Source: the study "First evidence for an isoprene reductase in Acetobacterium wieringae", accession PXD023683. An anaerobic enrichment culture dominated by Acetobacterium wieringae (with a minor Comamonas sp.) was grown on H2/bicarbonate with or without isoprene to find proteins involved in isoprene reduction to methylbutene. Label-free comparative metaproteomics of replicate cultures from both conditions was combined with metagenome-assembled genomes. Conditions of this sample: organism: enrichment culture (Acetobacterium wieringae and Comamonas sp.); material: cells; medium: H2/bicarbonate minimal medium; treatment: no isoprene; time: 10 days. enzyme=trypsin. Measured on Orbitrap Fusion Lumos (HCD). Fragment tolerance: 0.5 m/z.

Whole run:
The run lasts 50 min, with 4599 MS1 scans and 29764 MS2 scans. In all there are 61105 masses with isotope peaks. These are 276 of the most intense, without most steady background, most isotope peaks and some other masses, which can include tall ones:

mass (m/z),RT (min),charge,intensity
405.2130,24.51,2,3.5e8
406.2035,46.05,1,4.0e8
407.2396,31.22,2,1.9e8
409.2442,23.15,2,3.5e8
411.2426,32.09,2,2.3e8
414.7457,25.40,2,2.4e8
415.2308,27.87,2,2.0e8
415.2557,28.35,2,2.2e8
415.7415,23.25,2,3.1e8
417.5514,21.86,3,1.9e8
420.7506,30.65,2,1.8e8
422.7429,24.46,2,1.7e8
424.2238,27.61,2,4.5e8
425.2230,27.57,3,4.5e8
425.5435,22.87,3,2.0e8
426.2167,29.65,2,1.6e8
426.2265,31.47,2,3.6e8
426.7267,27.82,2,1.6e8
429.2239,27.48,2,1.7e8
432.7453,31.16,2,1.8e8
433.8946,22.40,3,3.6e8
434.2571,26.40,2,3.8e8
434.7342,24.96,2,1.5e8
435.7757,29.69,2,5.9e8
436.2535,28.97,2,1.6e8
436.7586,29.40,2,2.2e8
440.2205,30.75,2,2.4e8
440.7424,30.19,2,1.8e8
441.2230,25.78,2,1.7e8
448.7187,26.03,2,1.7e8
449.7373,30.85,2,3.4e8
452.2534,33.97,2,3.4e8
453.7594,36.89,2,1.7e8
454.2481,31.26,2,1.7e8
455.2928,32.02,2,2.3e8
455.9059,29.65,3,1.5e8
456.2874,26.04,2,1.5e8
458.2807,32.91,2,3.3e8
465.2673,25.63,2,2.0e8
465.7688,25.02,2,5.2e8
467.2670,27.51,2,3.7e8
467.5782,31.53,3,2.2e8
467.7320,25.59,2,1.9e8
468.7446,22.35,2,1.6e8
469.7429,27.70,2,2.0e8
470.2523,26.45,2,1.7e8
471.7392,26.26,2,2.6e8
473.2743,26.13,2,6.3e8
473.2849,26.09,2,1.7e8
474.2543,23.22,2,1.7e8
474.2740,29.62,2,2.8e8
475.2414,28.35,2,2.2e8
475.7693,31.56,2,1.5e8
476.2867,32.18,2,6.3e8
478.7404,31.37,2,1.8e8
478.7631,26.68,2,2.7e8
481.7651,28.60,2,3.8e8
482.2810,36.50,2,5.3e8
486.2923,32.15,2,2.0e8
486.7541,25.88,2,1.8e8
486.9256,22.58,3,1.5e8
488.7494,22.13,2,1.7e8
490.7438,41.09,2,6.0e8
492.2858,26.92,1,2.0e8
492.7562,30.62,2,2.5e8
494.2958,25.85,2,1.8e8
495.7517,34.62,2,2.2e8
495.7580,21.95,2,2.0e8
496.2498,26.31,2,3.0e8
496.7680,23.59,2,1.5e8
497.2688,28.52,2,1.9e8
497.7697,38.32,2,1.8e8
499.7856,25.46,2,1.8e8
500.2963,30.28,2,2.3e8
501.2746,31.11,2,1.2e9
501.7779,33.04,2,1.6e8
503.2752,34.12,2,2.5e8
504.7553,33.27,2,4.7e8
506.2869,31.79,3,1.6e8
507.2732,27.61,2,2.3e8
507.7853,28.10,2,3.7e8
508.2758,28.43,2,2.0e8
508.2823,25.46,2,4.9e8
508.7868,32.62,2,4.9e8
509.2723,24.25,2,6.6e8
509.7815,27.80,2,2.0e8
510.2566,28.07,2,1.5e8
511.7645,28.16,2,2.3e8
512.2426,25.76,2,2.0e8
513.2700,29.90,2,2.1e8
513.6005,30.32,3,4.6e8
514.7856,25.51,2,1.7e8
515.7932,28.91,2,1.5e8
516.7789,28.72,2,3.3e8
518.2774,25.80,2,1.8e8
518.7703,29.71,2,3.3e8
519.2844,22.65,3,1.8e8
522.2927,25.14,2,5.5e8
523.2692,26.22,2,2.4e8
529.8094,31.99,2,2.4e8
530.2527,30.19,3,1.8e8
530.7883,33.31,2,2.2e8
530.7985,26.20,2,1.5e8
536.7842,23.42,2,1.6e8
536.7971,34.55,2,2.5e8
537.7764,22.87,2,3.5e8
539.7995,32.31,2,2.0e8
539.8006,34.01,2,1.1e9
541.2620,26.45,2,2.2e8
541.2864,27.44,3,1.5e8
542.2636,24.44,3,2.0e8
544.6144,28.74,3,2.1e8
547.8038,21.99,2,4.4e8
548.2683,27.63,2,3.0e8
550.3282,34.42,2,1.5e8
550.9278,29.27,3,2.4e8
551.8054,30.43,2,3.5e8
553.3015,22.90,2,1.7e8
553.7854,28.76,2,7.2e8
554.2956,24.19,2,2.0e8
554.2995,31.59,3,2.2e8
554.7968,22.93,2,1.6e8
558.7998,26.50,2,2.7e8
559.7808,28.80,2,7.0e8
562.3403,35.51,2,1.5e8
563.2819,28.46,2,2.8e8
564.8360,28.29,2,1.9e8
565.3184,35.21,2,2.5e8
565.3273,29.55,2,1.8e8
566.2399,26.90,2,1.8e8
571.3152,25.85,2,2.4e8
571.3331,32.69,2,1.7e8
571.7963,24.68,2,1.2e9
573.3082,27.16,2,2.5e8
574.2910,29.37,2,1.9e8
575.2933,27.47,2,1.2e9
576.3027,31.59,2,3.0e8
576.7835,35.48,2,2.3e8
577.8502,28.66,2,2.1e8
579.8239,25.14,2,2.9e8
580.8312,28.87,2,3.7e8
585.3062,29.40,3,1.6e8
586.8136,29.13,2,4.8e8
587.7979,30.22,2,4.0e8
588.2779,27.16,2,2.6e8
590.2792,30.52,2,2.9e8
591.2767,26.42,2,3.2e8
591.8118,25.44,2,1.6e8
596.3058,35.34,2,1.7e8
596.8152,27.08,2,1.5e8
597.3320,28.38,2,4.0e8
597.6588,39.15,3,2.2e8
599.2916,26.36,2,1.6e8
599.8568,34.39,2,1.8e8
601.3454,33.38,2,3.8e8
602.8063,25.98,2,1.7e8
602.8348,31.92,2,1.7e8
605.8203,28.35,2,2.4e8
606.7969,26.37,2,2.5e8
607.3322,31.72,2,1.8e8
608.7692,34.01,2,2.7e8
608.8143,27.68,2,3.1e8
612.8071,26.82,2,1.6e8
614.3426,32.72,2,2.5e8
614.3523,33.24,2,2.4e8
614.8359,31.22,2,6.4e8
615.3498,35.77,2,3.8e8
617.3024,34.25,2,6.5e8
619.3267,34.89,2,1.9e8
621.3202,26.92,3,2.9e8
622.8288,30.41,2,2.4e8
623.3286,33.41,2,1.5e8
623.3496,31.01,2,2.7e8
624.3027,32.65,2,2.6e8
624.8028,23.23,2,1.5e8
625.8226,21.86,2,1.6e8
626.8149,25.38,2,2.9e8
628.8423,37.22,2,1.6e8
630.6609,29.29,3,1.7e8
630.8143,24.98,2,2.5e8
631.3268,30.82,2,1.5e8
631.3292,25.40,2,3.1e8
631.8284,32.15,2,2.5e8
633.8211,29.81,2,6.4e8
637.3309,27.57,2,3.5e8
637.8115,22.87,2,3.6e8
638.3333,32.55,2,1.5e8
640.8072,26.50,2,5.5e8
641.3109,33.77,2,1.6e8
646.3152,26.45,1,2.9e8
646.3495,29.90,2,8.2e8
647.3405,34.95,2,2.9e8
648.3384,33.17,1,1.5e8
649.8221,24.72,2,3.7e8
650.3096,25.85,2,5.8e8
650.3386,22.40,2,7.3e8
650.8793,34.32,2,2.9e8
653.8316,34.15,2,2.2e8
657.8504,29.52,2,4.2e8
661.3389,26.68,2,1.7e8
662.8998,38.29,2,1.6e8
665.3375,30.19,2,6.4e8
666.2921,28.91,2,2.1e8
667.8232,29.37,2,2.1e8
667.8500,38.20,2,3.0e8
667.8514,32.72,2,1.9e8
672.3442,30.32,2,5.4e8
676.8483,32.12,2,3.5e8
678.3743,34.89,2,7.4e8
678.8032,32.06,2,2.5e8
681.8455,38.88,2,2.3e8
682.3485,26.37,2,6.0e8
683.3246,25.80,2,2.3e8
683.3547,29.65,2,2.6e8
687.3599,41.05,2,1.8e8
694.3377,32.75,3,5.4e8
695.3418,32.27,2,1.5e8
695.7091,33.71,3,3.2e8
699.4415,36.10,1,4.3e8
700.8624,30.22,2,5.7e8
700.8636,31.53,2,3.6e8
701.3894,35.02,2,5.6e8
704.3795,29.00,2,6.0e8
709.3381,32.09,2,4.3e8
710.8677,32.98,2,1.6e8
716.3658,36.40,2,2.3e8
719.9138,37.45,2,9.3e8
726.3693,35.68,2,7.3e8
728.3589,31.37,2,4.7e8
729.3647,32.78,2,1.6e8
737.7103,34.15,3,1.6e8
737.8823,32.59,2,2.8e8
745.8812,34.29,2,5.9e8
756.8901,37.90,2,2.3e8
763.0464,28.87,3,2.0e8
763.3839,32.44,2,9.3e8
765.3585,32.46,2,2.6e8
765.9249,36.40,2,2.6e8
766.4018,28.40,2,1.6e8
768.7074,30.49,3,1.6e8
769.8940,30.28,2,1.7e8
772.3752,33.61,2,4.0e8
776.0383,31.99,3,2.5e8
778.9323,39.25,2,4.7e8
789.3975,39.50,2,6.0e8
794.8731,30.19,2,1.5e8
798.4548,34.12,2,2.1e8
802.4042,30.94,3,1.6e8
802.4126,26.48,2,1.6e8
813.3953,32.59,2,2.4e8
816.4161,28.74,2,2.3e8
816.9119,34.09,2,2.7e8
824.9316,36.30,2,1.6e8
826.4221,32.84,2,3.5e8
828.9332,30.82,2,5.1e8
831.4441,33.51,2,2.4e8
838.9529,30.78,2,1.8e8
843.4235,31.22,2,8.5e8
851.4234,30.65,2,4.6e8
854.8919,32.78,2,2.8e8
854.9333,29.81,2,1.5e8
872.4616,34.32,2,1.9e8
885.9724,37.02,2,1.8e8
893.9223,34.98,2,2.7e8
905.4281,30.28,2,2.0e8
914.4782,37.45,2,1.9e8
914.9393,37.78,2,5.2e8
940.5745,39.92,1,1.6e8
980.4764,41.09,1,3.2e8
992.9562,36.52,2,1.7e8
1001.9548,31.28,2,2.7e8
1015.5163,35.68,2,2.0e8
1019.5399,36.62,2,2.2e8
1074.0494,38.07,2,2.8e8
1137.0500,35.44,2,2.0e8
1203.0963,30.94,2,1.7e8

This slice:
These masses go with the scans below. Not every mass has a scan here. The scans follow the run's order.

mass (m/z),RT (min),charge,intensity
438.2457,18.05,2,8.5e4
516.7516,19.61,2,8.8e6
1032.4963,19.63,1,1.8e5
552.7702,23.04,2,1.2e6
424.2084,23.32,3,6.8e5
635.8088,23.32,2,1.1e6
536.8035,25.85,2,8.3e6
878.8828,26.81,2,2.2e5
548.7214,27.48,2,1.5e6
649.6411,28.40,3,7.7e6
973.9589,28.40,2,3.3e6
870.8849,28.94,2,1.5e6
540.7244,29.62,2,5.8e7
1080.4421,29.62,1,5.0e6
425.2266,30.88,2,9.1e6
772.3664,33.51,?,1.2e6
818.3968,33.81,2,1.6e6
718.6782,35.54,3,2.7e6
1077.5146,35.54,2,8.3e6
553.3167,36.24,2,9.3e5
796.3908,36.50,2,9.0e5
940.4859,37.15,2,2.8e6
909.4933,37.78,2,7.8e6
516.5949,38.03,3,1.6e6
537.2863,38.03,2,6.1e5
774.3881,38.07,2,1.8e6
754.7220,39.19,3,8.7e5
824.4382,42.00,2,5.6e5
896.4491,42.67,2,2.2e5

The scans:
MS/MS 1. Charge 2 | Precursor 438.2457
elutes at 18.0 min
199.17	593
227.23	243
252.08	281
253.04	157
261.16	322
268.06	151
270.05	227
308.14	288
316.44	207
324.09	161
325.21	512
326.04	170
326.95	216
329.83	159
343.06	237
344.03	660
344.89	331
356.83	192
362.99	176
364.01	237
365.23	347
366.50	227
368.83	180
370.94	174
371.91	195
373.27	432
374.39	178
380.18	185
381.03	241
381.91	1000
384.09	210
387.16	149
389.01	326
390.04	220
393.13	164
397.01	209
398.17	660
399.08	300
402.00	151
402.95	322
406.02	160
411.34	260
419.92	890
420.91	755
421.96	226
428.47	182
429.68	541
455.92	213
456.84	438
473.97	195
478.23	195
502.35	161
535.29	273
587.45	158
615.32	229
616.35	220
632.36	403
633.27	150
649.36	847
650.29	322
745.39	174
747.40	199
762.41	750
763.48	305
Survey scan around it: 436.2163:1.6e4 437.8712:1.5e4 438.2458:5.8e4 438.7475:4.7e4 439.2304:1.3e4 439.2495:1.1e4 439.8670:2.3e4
Best hit: ILNHHNK
Posterior probability: 0.90
Fragment annotation: y2 (261.16), y3 (398.17), y4 (535.29), y5 (649.36), y5^2 (325.21), y6 (762.41), y6^2 (381.91), b2 (227.23), b4 (478.23), b5 (615.32), b6^2 (365.23), y3-H2O (380.18), y6-NH3 (745.39), a2 (199.17), y5 isotope (650.29), y6 isotope (763.48)

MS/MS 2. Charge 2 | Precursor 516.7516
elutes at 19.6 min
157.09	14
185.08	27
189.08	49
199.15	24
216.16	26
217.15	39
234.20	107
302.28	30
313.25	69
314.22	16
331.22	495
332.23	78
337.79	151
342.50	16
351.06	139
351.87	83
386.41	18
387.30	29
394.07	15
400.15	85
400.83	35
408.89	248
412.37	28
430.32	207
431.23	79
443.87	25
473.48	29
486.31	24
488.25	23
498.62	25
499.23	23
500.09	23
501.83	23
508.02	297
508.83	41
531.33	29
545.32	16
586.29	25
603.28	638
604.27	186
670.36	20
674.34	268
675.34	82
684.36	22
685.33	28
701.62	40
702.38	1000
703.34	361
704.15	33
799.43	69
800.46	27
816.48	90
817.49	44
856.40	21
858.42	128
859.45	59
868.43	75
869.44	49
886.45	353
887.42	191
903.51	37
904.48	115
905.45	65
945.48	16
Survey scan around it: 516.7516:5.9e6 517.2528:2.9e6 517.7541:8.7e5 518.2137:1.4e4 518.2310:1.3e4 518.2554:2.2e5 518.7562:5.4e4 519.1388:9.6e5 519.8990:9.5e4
Best hit: SEDRDVPSK
Posterior probability: 0.99
Fragment annotation: y2 (234.20), y3 (331.22), y4 (430.32), y5 (545.32), y7 (816.48), y7^2 (408.89), y8 (945.48), b4 (488.25), b5 (603.28), b6 (702.38), b8 (886.45), y3-H2O (313.25), y4-H2O (412.37), b2-H2O (199.15), b5-NH3 (586.29), b6-NH3 (685.33), b8-H2O (868.43), a2 (189.08), a6 (674.34), a8 (858.42), precursor-H2O^2 (508.02), y4 isotope (431.23), b5 isotope (604.27), b6 isotope (703.34), y7 isotope (817.49), b8 isotope (887.42)

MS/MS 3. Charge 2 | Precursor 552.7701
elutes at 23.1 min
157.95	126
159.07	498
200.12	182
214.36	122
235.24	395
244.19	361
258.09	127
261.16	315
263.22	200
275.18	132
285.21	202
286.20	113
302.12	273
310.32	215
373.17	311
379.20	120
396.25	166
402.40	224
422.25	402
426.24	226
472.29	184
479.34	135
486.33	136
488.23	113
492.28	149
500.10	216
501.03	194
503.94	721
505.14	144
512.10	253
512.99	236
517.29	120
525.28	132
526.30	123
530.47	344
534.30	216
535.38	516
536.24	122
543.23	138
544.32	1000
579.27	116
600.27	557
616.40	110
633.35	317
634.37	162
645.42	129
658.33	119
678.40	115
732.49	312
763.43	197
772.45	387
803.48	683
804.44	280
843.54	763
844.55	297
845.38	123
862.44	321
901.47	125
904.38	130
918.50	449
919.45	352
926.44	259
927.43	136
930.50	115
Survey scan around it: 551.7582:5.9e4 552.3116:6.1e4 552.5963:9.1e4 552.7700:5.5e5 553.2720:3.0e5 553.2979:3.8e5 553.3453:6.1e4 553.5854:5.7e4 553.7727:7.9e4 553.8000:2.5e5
Best hit: WDAVEKDNK
Posterior probability: 0.99
Fragment annotation: y2 (261.16), y5 (633.35), y6 (732.49), y7 (803.48), y7^2 (402.40), y8 (918.50), b2 (302.12), b3 (373.17), b4 (472.29), y4-H2O (486.33), y8-NH3 (901.47), a8 (930.50), y5 isotope (634.37), y7 isotope (804.44)

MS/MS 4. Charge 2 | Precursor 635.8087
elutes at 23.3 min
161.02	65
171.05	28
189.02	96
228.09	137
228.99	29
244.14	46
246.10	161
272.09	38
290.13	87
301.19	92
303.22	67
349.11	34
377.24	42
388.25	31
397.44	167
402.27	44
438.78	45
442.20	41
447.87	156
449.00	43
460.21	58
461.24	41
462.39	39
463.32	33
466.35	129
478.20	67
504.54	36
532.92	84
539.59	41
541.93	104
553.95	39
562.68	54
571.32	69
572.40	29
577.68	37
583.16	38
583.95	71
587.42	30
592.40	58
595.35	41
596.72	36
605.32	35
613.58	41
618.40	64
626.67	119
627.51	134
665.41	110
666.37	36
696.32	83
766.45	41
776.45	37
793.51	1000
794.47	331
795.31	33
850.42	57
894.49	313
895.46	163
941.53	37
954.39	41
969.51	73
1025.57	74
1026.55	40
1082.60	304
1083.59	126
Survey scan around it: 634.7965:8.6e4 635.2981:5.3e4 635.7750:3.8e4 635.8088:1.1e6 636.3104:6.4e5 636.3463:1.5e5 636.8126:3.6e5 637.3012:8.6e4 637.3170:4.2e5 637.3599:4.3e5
Best hit: STGMTPTEYRK
Posterior probability: 0.99
Fragment annotation: y2 (303.22), y3 (466.35), y4 (595.35), y5 (696.32), y6 (793.51), y6^2 (397.44), y7 (894.49), y7^2 (447.87), y8 (1025.57), y9 (1082.60), y9^2 (541.93), y10^2 (592.40), b2 (189.02), b3 (246.10), b4 (377.24), b5 (478.20), y6-NH3 (776.45), y9-H2O^2 (532.92), b2-H2O (171.05), b3-H2O (228.09), b5-H2O (460.21), a2 (161.02), precursor-H2O^2 (626.67), y6 isotope (794.47), y7 isotope (895.46), y8 isotope (1026.55), y9 isotope (1083.59)

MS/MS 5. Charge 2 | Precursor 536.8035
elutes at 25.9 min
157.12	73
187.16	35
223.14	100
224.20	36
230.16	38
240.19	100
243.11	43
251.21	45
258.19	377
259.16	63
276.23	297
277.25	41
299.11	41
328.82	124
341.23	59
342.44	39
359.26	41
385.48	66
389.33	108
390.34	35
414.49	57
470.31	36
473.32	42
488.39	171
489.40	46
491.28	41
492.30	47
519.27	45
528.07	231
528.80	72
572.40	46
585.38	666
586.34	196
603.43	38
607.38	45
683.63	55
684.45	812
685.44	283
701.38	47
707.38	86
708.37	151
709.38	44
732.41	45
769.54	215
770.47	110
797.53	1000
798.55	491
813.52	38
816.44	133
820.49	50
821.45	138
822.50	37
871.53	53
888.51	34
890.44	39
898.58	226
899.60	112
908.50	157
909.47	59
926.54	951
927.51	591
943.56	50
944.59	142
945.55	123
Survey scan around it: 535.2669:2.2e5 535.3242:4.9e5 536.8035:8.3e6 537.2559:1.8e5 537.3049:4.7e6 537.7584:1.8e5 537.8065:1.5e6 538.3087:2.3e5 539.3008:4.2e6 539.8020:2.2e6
Best hit: AIREDVLEK
Posterior probability: 0.99
Fragment annotation: y2 (276.23), y3 (389.33), y4 (488.39), y5 (603.43), y6 (732.41), y7 (888.51), b3 (341.23), b4 (470.31), b5 (585.38), b6 (684.45), b7 (797.53), b8 (926.54), y2-H2O (258.19), y7-NH3 (871.53), b8-H2O (908.50), a2 (157.12), a7 (769.54), a8 (898.58), precursor-H2O^2 (528.07), y3 isotope (390.34), y4 isotope (489.40), b6 isotope (685.44), b7 isotope (798.55), b8 isotope (927.51)

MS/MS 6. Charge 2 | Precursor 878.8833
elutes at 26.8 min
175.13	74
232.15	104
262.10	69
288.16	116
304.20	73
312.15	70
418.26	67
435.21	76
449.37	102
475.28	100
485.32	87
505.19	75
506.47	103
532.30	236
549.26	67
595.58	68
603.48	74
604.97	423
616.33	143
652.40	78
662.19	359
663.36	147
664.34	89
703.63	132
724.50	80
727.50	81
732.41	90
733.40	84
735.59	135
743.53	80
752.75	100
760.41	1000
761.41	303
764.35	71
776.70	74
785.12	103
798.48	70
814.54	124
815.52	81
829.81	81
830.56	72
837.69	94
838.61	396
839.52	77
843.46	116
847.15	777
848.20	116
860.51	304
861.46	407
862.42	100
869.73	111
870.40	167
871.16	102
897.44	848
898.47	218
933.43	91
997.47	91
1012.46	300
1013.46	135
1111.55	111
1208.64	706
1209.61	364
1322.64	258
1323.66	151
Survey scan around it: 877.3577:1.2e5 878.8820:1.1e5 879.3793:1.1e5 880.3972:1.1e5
Best hit: GMVM[+15.9949]NPVDHPMGGGEGR
Posterior probability: 0.85
Could also be: GM[+15.9949]VMNPVDHPMGGGEGR 0.15
Fragment annotation for the first candidate: y1 (175.13), y2 (232.15), y4 (418.26), y5 (475.28), y6 (532.30), y7 (663.36), y8 (760.41), y9 (897.44), y9^2 (449.37), y10 (1012.46), y11 (1111.55), y12 (1208.64), y12^2 (604.97), y13 (1322.64), y13^2 (662.19), y14^2 (735.59), y15^2 (785.12), b3 (288.16), b4 (435.21), b5 (549.26), b8 (860.51), b9 (997.47), b7-H2O (727.50), b8-NH3 (843.46), precursor-H2O^2 (869.73), y8 isotope (761.41), y9 isotope (898.47), y10 isotope (1013.46), y12 isotope (1209.61), y13 isotope (1323.66)

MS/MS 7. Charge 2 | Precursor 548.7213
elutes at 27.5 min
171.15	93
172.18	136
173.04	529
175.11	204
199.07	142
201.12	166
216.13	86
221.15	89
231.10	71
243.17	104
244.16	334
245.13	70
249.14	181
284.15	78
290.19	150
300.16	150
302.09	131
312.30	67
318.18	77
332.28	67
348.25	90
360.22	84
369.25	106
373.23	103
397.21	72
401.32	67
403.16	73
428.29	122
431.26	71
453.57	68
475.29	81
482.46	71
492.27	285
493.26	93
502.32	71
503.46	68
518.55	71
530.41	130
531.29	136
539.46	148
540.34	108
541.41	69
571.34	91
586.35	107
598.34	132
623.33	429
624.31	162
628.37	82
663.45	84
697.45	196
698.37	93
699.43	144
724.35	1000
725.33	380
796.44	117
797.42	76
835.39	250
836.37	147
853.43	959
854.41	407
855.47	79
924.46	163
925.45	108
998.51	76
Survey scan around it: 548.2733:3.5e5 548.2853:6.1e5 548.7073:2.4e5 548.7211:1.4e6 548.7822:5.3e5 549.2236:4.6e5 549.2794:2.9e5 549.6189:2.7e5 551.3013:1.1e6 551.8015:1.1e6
Best hit: DGAETM[+15.9949]WDR
Posterior probability: 0.65
Could also be: DGAETMW[+15.9949]DR 0.35
Fragment annotation for the first candidate: y1 (175.11), y2 (290.19), y4 (623.33), y4^2 (312.30), y5 (724.35), y6 (853.43), y7 (924.46), b2 (173.04), b3 (244.16), b4 (373.23), y6-H2O (835.39), a3 (216.13), y4 isotope (624.31), y5 isotope (725.33), y6 isotope (854.41), y7 isotope (925.45)

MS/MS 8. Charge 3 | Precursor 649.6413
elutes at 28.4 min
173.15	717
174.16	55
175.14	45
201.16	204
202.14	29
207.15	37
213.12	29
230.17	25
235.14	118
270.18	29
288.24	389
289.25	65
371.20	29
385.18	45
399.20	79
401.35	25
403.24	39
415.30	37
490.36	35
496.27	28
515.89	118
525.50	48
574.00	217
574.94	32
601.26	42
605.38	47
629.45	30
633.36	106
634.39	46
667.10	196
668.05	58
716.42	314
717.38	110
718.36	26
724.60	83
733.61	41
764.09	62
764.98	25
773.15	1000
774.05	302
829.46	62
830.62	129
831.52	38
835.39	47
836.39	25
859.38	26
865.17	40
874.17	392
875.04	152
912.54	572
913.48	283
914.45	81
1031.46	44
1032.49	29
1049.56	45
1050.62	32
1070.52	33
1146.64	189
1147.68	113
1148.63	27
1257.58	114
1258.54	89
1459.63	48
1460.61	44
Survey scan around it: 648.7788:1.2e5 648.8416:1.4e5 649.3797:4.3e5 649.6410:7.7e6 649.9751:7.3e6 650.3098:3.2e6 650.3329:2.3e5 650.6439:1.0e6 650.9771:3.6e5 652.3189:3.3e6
Best hit: SLSDPDGEPHPVPESDLR
Posterior probability: 0.99
Fragment annotation: y4 (490.36), y6 (716.42), y8 (912.54), y9 (1049.56), y9^2 (525.50), y10 (1146.64), y10^2 (574.00), y12^2 (667.10), y13^2 (724.60), y14^3 (515.89), y16^2 (874.17), b2 (201.16), y5-H2O (601.26), y11-H2O (1257.58), y11-H2O^2 (629.45), a2 (173.15), y2 or b3 (288.24), y14^2 or b15^2 (773.15), y15^2 or b16^2 (830.62), y6 isotope (717.38), y8 isotope (913.48), y9 isotope (1050.62), y10 isotope (1147.68), y11-H2O isotope (1258.54)

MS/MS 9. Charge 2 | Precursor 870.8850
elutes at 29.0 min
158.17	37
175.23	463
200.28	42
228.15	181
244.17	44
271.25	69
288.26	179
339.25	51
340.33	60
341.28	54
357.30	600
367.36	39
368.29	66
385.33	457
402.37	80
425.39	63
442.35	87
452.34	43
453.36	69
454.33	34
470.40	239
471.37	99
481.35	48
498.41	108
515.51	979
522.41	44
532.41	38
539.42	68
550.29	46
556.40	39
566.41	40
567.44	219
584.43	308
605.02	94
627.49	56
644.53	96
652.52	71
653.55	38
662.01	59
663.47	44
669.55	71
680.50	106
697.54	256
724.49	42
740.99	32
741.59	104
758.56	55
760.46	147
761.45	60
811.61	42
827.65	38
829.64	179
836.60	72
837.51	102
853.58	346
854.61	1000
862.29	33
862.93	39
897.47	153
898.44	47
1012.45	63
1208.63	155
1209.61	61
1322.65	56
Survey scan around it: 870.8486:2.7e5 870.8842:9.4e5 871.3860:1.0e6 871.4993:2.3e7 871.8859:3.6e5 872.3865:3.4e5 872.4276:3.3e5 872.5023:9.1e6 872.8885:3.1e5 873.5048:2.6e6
Relative to scan 6, the neutral mass is about 16.00 Da lighter. Shared peaks include that scan's y7, y8, y9, y10, y12, y12^2, y13 and y13^2.
Best hit: GMVMNPVDHPMGGGEGR
Posterior probability: 0.99
Fragment annotation: y1 (175.23), y6 (532.41), y7 (663.47), y8 (760.46), y9 (897.47), y10 (1012.45), y11^2 (556.40), y12 (1208.63), y12^2 (605.02), y13 (1322.65), y13^2 (662.01), b3 (288.26), b11 (1209.61), y1-NH3 (158.17), y8 isotope (761.45), y9 isotope (898.44)

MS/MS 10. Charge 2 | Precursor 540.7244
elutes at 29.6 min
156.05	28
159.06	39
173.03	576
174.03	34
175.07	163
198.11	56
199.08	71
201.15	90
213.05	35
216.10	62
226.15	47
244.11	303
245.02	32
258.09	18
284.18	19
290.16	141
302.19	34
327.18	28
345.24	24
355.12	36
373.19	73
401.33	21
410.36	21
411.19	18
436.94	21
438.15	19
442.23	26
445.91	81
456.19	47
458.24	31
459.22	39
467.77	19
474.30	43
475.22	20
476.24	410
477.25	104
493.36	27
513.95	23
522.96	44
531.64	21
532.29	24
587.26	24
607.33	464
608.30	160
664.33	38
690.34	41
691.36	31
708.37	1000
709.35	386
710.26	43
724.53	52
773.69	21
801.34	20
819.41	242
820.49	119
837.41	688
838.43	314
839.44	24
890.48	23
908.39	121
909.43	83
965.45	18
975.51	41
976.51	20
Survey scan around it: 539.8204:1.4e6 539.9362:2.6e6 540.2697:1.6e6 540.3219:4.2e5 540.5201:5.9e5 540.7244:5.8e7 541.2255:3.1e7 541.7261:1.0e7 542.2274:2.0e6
Best hit: DGAETMWDR
Posterior probability: 0.99
Fragment annotation: y1 (175.07), y2 (290.16), y3 (476.24), y4 (607.33), y5 (708.37), y6 (837.41), y7 (908.39), y8 (965.45), b2 (173.03), b3 (244.11), b4 (373.19), y3-H2O (458.24), y3-NH3 (459.22), y5-H2O (690.34), y6-H2O (819.41), y7-H2O (890.48), y7-H2O^2 (445.91), b3-H2O (226.15), b4-H2O (355.12), b5-H2O (456.19), b6-H2O (587.26), a3 (216.10), immonium W (159.06), y3 isotope (477.25), y4 isotope (608.30), y5 isotope (709.35), y6-H2O isotope (820.49), y6 isotope (838.43), y7 isotope (909.43)

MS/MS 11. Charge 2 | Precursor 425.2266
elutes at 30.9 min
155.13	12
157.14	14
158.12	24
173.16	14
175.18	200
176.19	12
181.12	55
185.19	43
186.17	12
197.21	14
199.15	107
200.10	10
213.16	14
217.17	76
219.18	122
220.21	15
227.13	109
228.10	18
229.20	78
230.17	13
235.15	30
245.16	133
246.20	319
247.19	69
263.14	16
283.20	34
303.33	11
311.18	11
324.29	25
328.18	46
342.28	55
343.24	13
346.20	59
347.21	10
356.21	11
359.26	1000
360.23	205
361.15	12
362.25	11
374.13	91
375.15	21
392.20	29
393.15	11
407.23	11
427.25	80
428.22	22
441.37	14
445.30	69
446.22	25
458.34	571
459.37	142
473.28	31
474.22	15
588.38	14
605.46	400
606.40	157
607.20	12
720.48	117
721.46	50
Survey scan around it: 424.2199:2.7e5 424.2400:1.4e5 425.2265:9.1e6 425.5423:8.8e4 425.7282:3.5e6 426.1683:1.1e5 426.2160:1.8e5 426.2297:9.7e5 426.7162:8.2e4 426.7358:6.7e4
Best hit: EDFVLAR
Posterior probability: 0.99
Fragment annotation: y1 (175.18), y2 (246.20), y3 (359.26), y4 (458.34), y5 (605.46), y6 (720.48), b2 (245.16), b3 (392.20), y1-NH3 (158.12), y2-NH3 (229.20), y3-NH3 (342.28), b2-H2O (227.13), b3-H2O (374.13), b4-H2O (473.28), a2 (217.17), y3 isotope (360.23), y4 isotope (459.37), y5 isotope (606.40), y6 isotope (721.46)

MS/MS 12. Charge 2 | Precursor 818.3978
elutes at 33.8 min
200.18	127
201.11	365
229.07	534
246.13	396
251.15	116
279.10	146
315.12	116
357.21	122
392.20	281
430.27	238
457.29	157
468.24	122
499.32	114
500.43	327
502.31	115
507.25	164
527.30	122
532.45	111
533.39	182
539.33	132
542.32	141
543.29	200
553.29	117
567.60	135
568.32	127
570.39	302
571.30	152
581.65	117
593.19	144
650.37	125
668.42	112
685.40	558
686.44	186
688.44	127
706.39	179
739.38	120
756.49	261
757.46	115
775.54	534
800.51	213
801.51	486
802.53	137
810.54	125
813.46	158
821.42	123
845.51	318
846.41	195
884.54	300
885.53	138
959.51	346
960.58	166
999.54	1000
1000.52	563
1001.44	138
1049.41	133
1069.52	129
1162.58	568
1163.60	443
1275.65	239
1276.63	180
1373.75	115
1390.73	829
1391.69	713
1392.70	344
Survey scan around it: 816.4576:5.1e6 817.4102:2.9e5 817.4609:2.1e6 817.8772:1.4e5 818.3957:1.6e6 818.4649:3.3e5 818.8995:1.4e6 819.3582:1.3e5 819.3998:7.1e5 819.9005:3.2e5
Best hit: AKEQLDAGADYLDLN
Posterior probability: 0.99
Fragment annotation: y2 (246.13), b2 (200.18), b4 (457.29), b5 (570.39), b6 (685.40), b7 (756.49), b8 (813.46), b9 (884.54), b10 (999.54), b10^2 (500.43), b11 (1162.58), b12 (1275.65), b13 (1390.73), b5-NH3 (553.29), b6-NH3 (668.42), b7-NH3 (739.38), b13-NH3 (1373.75), a5 (542.32), b5 isotope (571.30), b6 isotope (686.44), b7 isotope (757.46), b9 isotope (885.53), b10 isotope (1000.52), b11 isotope (1163.60), b12 isotope (1276.63), b13 isotope (1391.69)

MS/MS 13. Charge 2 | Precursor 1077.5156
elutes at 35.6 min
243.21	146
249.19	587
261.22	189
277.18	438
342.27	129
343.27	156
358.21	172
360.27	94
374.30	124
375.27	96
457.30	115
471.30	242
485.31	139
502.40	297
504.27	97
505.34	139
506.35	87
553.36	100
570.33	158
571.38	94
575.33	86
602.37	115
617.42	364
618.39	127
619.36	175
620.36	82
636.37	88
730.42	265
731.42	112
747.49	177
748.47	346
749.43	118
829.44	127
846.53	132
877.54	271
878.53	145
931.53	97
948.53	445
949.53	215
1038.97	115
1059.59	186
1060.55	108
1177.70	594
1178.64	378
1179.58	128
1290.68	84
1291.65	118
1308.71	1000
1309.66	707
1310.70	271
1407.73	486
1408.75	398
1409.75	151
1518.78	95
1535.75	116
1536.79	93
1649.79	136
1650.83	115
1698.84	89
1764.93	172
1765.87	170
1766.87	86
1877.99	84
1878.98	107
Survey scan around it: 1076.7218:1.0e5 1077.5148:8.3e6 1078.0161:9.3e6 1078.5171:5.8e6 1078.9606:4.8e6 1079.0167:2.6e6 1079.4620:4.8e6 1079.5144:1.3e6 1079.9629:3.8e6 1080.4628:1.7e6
Best hit: YILDNQVMTQAEMDQLNK
Posterior probability: 0.99
Fragment annotation: y2 (261.22), y3 (374.30), y4 (502.40), y5 (617.42), y6 (748.47), y7 (877.54), y8 (948.53), y10 (1177.70), y11 (1308.71), y12 (1407.73), y13 (1535.75), y14 (1649.79), y15 (1764.93), y16 (1877.99), b2 (277.18), b4 (505.34), b5 (619.36), b6 (747.49), b7 (846.53), y2-H2O (243.21), y4-NH3 (485.31), y8-NH3 (931.53), y9-NH3 (1059.59), y11-H2O (1290.68), y11-NH3 (1291.65), y13-NH3 (1518.78), b5-NH3 (602.37), b7-NH3 (829.44), a2 (249.19), b6-NH3 or y6-H2O (730.42), y5 isotope (618.39), b5 isotope (620.36), y6 isotope (749.43), y7 isotope (878.53), y9-NH3 isotope (1060.55), y10 isotope (1178.64), y11 isotope (1309.66), y12 isotope (1408.75), y13 isotope (1536.79), y14 isotope (1650.83), y15 isotope (1765.87), y16 isotope (1878.98)

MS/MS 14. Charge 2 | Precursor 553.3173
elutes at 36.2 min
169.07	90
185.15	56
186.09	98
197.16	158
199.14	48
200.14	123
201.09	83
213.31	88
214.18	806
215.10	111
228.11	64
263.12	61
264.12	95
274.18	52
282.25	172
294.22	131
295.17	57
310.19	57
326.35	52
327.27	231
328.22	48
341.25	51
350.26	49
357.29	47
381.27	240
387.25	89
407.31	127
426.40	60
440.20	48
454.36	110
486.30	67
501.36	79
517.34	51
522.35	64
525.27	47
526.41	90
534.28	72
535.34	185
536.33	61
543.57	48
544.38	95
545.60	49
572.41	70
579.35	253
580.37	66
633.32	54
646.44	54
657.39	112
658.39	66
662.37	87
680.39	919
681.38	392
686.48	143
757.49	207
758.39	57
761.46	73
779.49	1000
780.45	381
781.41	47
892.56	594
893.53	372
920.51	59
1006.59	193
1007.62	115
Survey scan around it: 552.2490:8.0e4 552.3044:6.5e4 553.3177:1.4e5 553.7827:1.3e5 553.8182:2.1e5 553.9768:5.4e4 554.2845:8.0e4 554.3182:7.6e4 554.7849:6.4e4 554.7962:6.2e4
Best hit: VNIVTGDLFK
Posterior probability: 0.99
Fragment annotation: y2 (294.22), y3 (407.31), y4 (522.35), y5 (579.35), y6 (680.39), y7 (779.49), y8 (892.56), y9 (1006.59), b2 (214.18), b3 (327.27), b4 (426.40), y6-H2O (662.37), y7-H2O (761.46), y7-H2O^2 (381.27), b2-NH3 (197.16), b3-NH3 (310.19), a2 (186.09), precursor-H2O^2 (544.38), y5 isotope (580.37), y6 isotope (681.38), y7 isotope (780.45), y8 isotope (893.53), y9 isotope (1007.62)

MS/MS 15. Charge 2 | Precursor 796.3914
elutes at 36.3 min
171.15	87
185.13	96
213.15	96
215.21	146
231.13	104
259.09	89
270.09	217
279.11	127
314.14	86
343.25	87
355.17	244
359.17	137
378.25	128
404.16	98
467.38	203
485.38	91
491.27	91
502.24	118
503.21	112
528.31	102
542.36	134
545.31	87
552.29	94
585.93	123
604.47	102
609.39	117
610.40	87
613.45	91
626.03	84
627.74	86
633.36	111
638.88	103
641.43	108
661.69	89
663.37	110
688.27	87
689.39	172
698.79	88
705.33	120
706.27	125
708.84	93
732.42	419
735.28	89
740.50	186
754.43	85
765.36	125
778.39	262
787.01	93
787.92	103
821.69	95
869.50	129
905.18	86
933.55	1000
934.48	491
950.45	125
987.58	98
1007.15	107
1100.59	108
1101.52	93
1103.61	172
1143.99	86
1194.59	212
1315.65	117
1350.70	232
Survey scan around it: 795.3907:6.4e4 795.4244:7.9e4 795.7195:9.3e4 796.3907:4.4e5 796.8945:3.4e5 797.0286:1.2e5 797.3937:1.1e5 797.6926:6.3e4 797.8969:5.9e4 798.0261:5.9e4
Best hit: EFPDGIPAYGADALR
Posterior probability: 0.95
Fragment annotation: y3 (359.17), y5 (545.31), y7 (765.36), y9 (933.55), y9^2 (467.38), y11 (1103.61), y11^2 (552.29), y13 (1315.65), y2-H2O (270.09), b2-H2O (259.09), b11-H2O (1100.59), y5-NH3 or b5-H2O (528.31), y9 isotope (934.48), b11-H2O isotope (1101.52)

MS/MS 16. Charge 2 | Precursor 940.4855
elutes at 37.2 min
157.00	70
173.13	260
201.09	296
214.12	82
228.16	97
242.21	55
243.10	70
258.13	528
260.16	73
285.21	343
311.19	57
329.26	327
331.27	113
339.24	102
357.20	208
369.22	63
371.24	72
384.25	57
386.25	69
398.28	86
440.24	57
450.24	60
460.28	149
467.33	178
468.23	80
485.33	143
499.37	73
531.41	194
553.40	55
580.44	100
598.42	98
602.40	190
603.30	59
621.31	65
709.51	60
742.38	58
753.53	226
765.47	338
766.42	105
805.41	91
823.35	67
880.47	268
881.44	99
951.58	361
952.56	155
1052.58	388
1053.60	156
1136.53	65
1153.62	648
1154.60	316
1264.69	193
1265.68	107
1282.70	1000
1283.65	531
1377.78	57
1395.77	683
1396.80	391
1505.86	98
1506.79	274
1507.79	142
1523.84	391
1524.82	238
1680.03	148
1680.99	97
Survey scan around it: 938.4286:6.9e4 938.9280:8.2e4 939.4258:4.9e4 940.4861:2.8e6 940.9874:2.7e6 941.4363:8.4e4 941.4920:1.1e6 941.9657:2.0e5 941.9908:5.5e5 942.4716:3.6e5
Best hit: TVGVQIETTADYAAEALK
Posterior probability: 0.99
Fragment annotation: y2 (260.16), y3 (331.27), y4 (460.28), y5 (531.41), y6 (602.40), y7 (765.47), y8 (880.47), y9 (951.58), y10 (1052.58), y11 (1153.62), y12 (1282.70), y13 (1395.77), y14 (1523.84), y16 (1680.03), b2 (201.09), b3 (258.13), b4 (357.20), b5 (485.33), b6 (598.42), y2-H2O (242.21), y2-NH3 (243.10), y11-NH3 (1136.53), y12-H2O (1264.69), y13-H2O (1377.78), y14-H2O (1505.86), y14-NH3 (1506.79), y14-H2O^2 (753.53), b4-H2O (339.24), b5-H2O (467.33), b6-H2O (580.44), b7-H2O (709.51), a2 (173.13), a4 (329.26), y6 isotope (603.30), y7 isotope (766.42), y8 isotope (881.44), y9 isotope (952.56), y10 isotope (1053.60), y11 isotope (1154.60), y12 isotope (1283.65), y13 isotope (1396.80), y14-NH3 isotope (1507.79), y14 isotope (1524.82), y16 isotope (1680.99)

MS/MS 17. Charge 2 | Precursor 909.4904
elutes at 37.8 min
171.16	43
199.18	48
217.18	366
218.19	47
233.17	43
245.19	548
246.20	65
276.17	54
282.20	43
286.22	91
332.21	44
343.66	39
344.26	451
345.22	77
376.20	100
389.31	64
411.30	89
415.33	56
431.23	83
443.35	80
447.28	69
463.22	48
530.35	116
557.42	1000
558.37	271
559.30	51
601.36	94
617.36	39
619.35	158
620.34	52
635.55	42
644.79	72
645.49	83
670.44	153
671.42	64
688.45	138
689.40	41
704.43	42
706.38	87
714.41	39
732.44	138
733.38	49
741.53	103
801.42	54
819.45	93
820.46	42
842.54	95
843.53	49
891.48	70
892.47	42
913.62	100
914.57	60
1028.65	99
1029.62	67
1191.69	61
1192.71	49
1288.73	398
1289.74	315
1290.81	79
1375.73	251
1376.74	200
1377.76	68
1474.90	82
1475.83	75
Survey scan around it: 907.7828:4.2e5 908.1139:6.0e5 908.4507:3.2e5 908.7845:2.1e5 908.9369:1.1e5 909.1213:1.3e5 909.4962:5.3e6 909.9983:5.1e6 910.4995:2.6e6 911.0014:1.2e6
Best hit: MIVVSPYDATAIPAIEK
Posterior probability: 0.99
Fragment annotation: y2 (276.17), y3 (389.31), y5 (557.42), y6 (670.44), y7 (741.53), y8 (842.54), y9 (913.62), y10 (1028.65), y11 (1191.69), y12 (1288.73), y13 (1375.73), y13^2 (688.45), y14 (1474.90), b2 (245.19), b3 (344.26), b4 (443.35), b5 (530.35), a2 (217.18), a4 (415.33), y5 isotope (558.37), y6 isotope (671.42), y8 isotope (843.53), y9 isotope (914.57), y10 isotope (1029.62), y11 isotope (1192.71), y12 isotope (1289.74), y13 isotope (1376.74), y14 isotope (1475.83)

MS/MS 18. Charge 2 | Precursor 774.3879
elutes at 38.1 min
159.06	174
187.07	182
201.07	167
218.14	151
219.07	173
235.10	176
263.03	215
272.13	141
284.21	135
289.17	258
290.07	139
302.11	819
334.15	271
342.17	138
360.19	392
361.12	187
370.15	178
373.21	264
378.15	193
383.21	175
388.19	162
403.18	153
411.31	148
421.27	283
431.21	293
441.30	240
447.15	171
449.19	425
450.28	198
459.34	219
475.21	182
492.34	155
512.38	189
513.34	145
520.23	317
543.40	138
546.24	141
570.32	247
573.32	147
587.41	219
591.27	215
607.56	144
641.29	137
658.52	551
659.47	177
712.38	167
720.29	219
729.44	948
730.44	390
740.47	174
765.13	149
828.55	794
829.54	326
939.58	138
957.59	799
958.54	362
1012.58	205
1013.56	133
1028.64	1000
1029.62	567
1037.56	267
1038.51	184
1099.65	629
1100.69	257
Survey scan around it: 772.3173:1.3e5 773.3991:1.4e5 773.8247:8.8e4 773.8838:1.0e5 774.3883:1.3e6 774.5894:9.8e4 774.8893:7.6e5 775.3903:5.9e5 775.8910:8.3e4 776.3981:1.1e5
Best hit: ADDFAAEVAAQVAAAK
Posterior probability: 0.99
Fragment annotation: y2 (218.14), y3 (289.17), y4 (360.19), y5 (459.34), y6 (587.41), y7 (658.52), y8 (729.44), y9 (828.55), y10 (957.59), y11 (1028.64), y12 (1099.65), b2 (187.07), b3 (302.11), b4 (449.19), b5 (520.23), b6 (591.27), b7 (720.29), y4-H2O (342.17), y5-H2O (441.30), y6-NH3 (570.32), y10-H2O (939.58), b3-H2O (284.21), b4-H2O (431.21), b6-H2O (573.32), a2 (159.06), a4 (421.27), a5 (492.34), y7 isotope (659.47), y8 isotope (730.44), y9 isotope (829.54), y10 isotope (958.54), y11 isotope (1029.62), y12 isotope (1100.69)

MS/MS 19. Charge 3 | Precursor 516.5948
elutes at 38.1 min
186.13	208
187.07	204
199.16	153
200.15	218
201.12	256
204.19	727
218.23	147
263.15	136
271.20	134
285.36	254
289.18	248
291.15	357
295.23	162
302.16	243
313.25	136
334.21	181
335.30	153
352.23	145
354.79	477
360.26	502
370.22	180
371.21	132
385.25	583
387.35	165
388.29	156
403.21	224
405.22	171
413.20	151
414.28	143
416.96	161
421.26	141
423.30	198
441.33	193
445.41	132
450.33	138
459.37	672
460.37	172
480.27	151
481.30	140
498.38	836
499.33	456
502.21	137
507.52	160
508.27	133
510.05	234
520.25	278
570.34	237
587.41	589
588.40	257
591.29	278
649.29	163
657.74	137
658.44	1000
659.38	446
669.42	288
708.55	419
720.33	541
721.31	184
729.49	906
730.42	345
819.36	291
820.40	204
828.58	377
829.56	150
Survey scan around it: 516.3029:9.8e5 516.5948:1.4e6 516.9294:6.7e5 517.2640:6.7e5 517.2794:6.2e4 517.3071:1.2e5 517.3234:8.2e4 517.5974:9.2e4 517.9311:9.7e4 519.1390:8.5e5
Same neutral mass as scan 18, in a different charge state and at about the same time. Shared peaks include that scan's y2, y3, y4, y5, y6, y7, y8 and y9.
Best hit: ADDFAAEVAAQVAAAK
Posterior probability: 0.99
Fragment annotation: y2 (218.23), y3 (289.18), y4 (360.26), y5 (459.37), y6 (587.41), y7 (658.44), y8 (729.49), y9 (828.58), b3 (302.16), b5 (520.25), b6 (591.29), b7 (720.33), b8 (819.36), y2-H2O (200.15), y3-H2O (271.20), y5-H2O (441.33), y6-NH3 (570.34), b5-H2O (502.21), a4 (421.26), y5 isotope (460.37), y6 isotope (588.40), y7 isotope (659.38), b7 isotope (721.31), y8 isotope (730.42), y9 isotope (829.56)

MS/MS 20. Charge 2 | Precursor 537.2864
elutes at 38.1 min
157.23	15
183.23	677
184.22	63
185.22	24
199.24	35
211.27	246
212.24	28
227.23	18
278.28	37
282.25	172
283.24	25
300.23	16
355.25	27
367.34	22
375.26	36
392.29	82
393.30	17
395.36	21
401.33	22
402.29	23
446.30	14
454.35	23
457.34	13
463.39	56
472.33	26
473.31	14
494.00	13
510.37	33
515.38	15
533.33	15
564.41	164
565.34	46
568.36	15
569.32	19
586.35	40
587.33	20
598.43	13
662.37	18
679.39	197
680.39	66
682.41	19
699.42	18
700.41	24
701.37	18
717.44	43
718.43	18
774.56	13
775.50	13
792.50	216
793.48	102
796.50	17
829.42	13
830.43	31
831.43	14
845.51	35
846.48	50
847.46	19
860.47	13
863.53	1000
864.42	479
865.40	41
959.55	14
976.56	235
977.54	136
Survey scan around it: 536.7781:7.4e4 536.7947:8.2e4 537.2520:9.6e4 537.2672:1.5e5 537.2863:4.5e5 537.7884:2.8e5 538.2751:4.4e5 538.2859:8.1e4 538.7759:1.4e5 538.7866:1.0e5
Best hit: PIALDTANMK
Posterior probability: 0.99
Fragment annotation: y2 (278.28), y3 (392.29), y4 (463.39), y5 (564.41), y6 (679.39), y7 (792.50), y8 (863.53), y9 (976.56), b2 (211.27), b3 (282.25), b4 (395.36), b5 (510.37), y3-NH3 (375.26), y8-H2O (845.51), y8-NH3 (846.48), a2 (183.23), a4 (367.34), y3 isotope (393.30), y5 isotope (565.34), y6 isotope (680.39), y7 isotope (793.48), y8-NH3 isotope (847.46), y8 isotope (864.42), y9 isotope (977.54)

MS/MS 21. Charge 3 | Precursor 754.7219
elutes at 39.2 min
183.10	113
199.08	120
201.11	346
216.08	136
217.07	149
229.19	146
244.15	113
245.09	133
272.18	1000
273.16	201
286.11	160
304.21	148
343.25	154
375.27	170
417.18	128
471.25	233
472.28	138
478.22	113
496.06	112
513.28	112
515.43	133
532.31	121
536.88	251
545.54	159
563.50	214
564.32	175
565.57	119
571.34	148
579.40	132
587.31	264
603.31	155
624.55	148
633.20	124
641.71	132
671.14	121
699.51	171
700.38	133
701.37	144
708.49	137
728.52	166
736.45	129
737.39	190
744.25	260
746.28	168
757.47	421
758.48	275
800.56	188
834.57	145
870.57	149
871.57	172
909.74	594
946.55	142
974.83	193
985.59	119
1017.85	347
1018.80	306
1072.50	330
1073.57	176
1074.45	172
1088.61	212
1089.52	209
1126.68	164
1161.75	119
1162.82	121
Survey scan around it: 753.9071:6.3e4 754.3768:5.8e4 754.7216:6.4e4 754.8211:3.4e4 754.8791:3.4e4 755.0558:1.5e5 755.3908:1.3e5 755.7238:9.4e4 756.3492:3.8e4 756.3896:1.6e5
Best hit: unassigned

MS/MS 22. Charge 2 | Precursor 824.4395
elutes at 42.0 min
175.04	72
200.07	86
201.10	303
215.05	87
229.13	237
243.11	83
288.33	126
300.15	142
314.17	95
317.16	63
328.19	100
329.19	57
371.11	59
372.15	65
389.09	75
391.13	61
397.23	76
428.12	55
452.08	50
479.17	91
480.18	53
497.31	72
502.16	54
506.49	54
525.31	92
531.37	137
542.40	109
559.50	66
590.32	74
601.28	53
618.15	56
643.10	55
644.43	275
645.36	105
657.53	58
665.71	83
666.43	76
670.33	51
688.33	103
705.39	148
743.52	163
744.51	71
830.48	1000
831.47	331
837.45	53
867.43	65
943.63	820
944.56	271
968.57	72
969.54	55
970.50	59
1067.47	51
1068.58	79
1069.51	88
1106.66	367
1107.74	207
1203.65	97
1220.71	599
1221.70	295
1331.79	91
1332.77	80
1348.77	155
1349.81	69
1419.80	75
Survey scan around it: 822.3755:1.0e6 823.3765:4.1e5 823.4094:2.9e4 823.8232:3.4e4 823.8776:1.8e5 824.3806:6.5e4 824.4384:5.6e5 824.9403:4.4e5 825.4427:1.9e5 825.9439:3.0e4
Best hit: DLAQNYISVLNEIR
Posterior probability: 0.99
Fragment annotation: y1 (175.04), y2 (288.33), y4 (531.37), y5 (644.43), y6 (743.52), y7 (830.48), y8 (943.63), y9 (1106.66), y10 (1220.71), y11 (1348.77), y12 (1419.80), b2 (229.13), b3 (300.15), b4 (428.12), b5 (542.40), b6 (705.39), y11-NH3 (1331.79), b5-NH3 (525.31), b6-NH3 (688.33), a2 (201.10), y10-NH3 or a11 (1203.65), y5 isotope (645.36), y6 isotope (744.51), y7 isotope (831.47), y8 isotope (944.56), y9 isotope (1107.74), y10 isotope (1221.70), y11 isotope (1349.81)

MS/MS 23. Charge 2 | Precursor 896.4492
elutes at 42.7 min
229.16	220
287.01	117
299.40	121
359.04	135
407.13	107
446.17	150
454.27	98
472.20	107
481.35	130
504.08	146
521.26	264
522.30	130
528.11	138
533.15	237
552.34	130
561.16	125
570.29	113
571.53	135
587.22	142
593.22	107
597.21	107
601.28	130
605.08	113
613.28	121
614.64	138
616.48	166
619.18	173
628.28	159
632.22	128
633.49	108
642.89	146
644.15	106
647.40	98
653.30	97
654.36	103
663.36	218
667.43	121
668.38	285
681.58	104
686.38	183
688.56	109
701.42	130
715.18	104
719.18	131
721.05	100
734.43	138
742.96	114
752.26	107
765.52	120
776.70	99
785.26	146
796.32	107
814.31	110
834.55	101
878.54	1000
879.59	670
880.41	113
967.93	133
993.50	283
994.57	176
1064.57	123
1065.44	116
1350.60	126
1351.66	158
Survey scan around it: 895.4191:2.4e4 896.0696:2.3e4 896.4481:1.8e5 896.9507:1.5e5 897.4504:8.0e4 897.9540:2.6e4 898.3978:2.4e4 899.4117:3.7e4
Best hit: IDVNGDNADPLFNFLK
Posterior probability: 0.99
Fragment annotation: y3 (407.13), y4 (521.26), y5 (668.38), y7 (878.54), y9 (1064.57), y11^2 (647.40), y12 (1350.60), b2 (229.16), b5-H2O (481.35), b6-NH3 (597.21), y8 or b10-H2O (993.50), y7 isotope (879.59)

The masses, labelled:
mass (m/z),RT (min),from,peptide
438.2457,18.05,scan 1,ILNHHNK
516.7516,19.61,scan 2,SEDRDVPSK
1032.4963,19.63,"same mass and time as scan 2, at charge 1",SEDRDVPSK
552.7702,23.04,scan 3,WDAVEKDNK
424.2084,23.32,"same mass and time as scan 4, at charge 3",STGMTPTEYRK
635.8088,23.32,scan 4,STGMTPTEYRK
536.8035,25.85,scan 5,AIREDVLEK
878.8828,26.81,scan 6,GMVM[+15.9949]NPVDHPMGGGEGR (site uncertain)
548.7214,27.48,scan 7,DGAETM[+15.9949]WDR (site uncertain)
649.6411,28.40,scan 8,SLSDPDGEPHPVPESDLR
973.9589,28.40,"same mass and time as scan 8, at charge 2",SLSDPDGEPHPVPESDLR
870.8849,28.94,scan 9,GMVMNPVDHPMGGGEGR
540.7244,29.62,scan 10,DGAETMWDR
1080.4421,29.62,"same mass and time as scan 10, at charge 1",DGAETMWDR
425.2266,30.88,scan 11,EDFVLAR
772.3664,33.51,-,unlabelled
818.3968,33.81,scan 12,AKEQLDAGADYLDLN
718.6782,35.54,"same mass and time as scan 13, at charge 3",YILDNQVMTQAEMDQLNK
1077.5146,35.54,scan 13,YILDNQVMTQAEMDQLNK
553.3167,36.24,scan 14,VNIVTGDLFK
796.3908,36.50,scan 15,EFPDGIPAYGADALR
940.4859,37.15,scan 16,TVGVQIETTADYAAEALK
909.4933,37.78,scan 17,MIVVSPYDATAIPAIEK
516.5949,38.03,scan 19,ADDFAAEVAAQVAAAK
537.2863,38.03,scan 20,PIALDTANMK
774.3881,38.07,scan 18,ADDFAAEVAAQVAAAK
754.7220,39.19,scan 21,unlabelled
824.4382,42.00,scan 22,DLAQNYISVLNEIR
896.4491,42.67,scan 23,IDVNGDNADPLFNFLK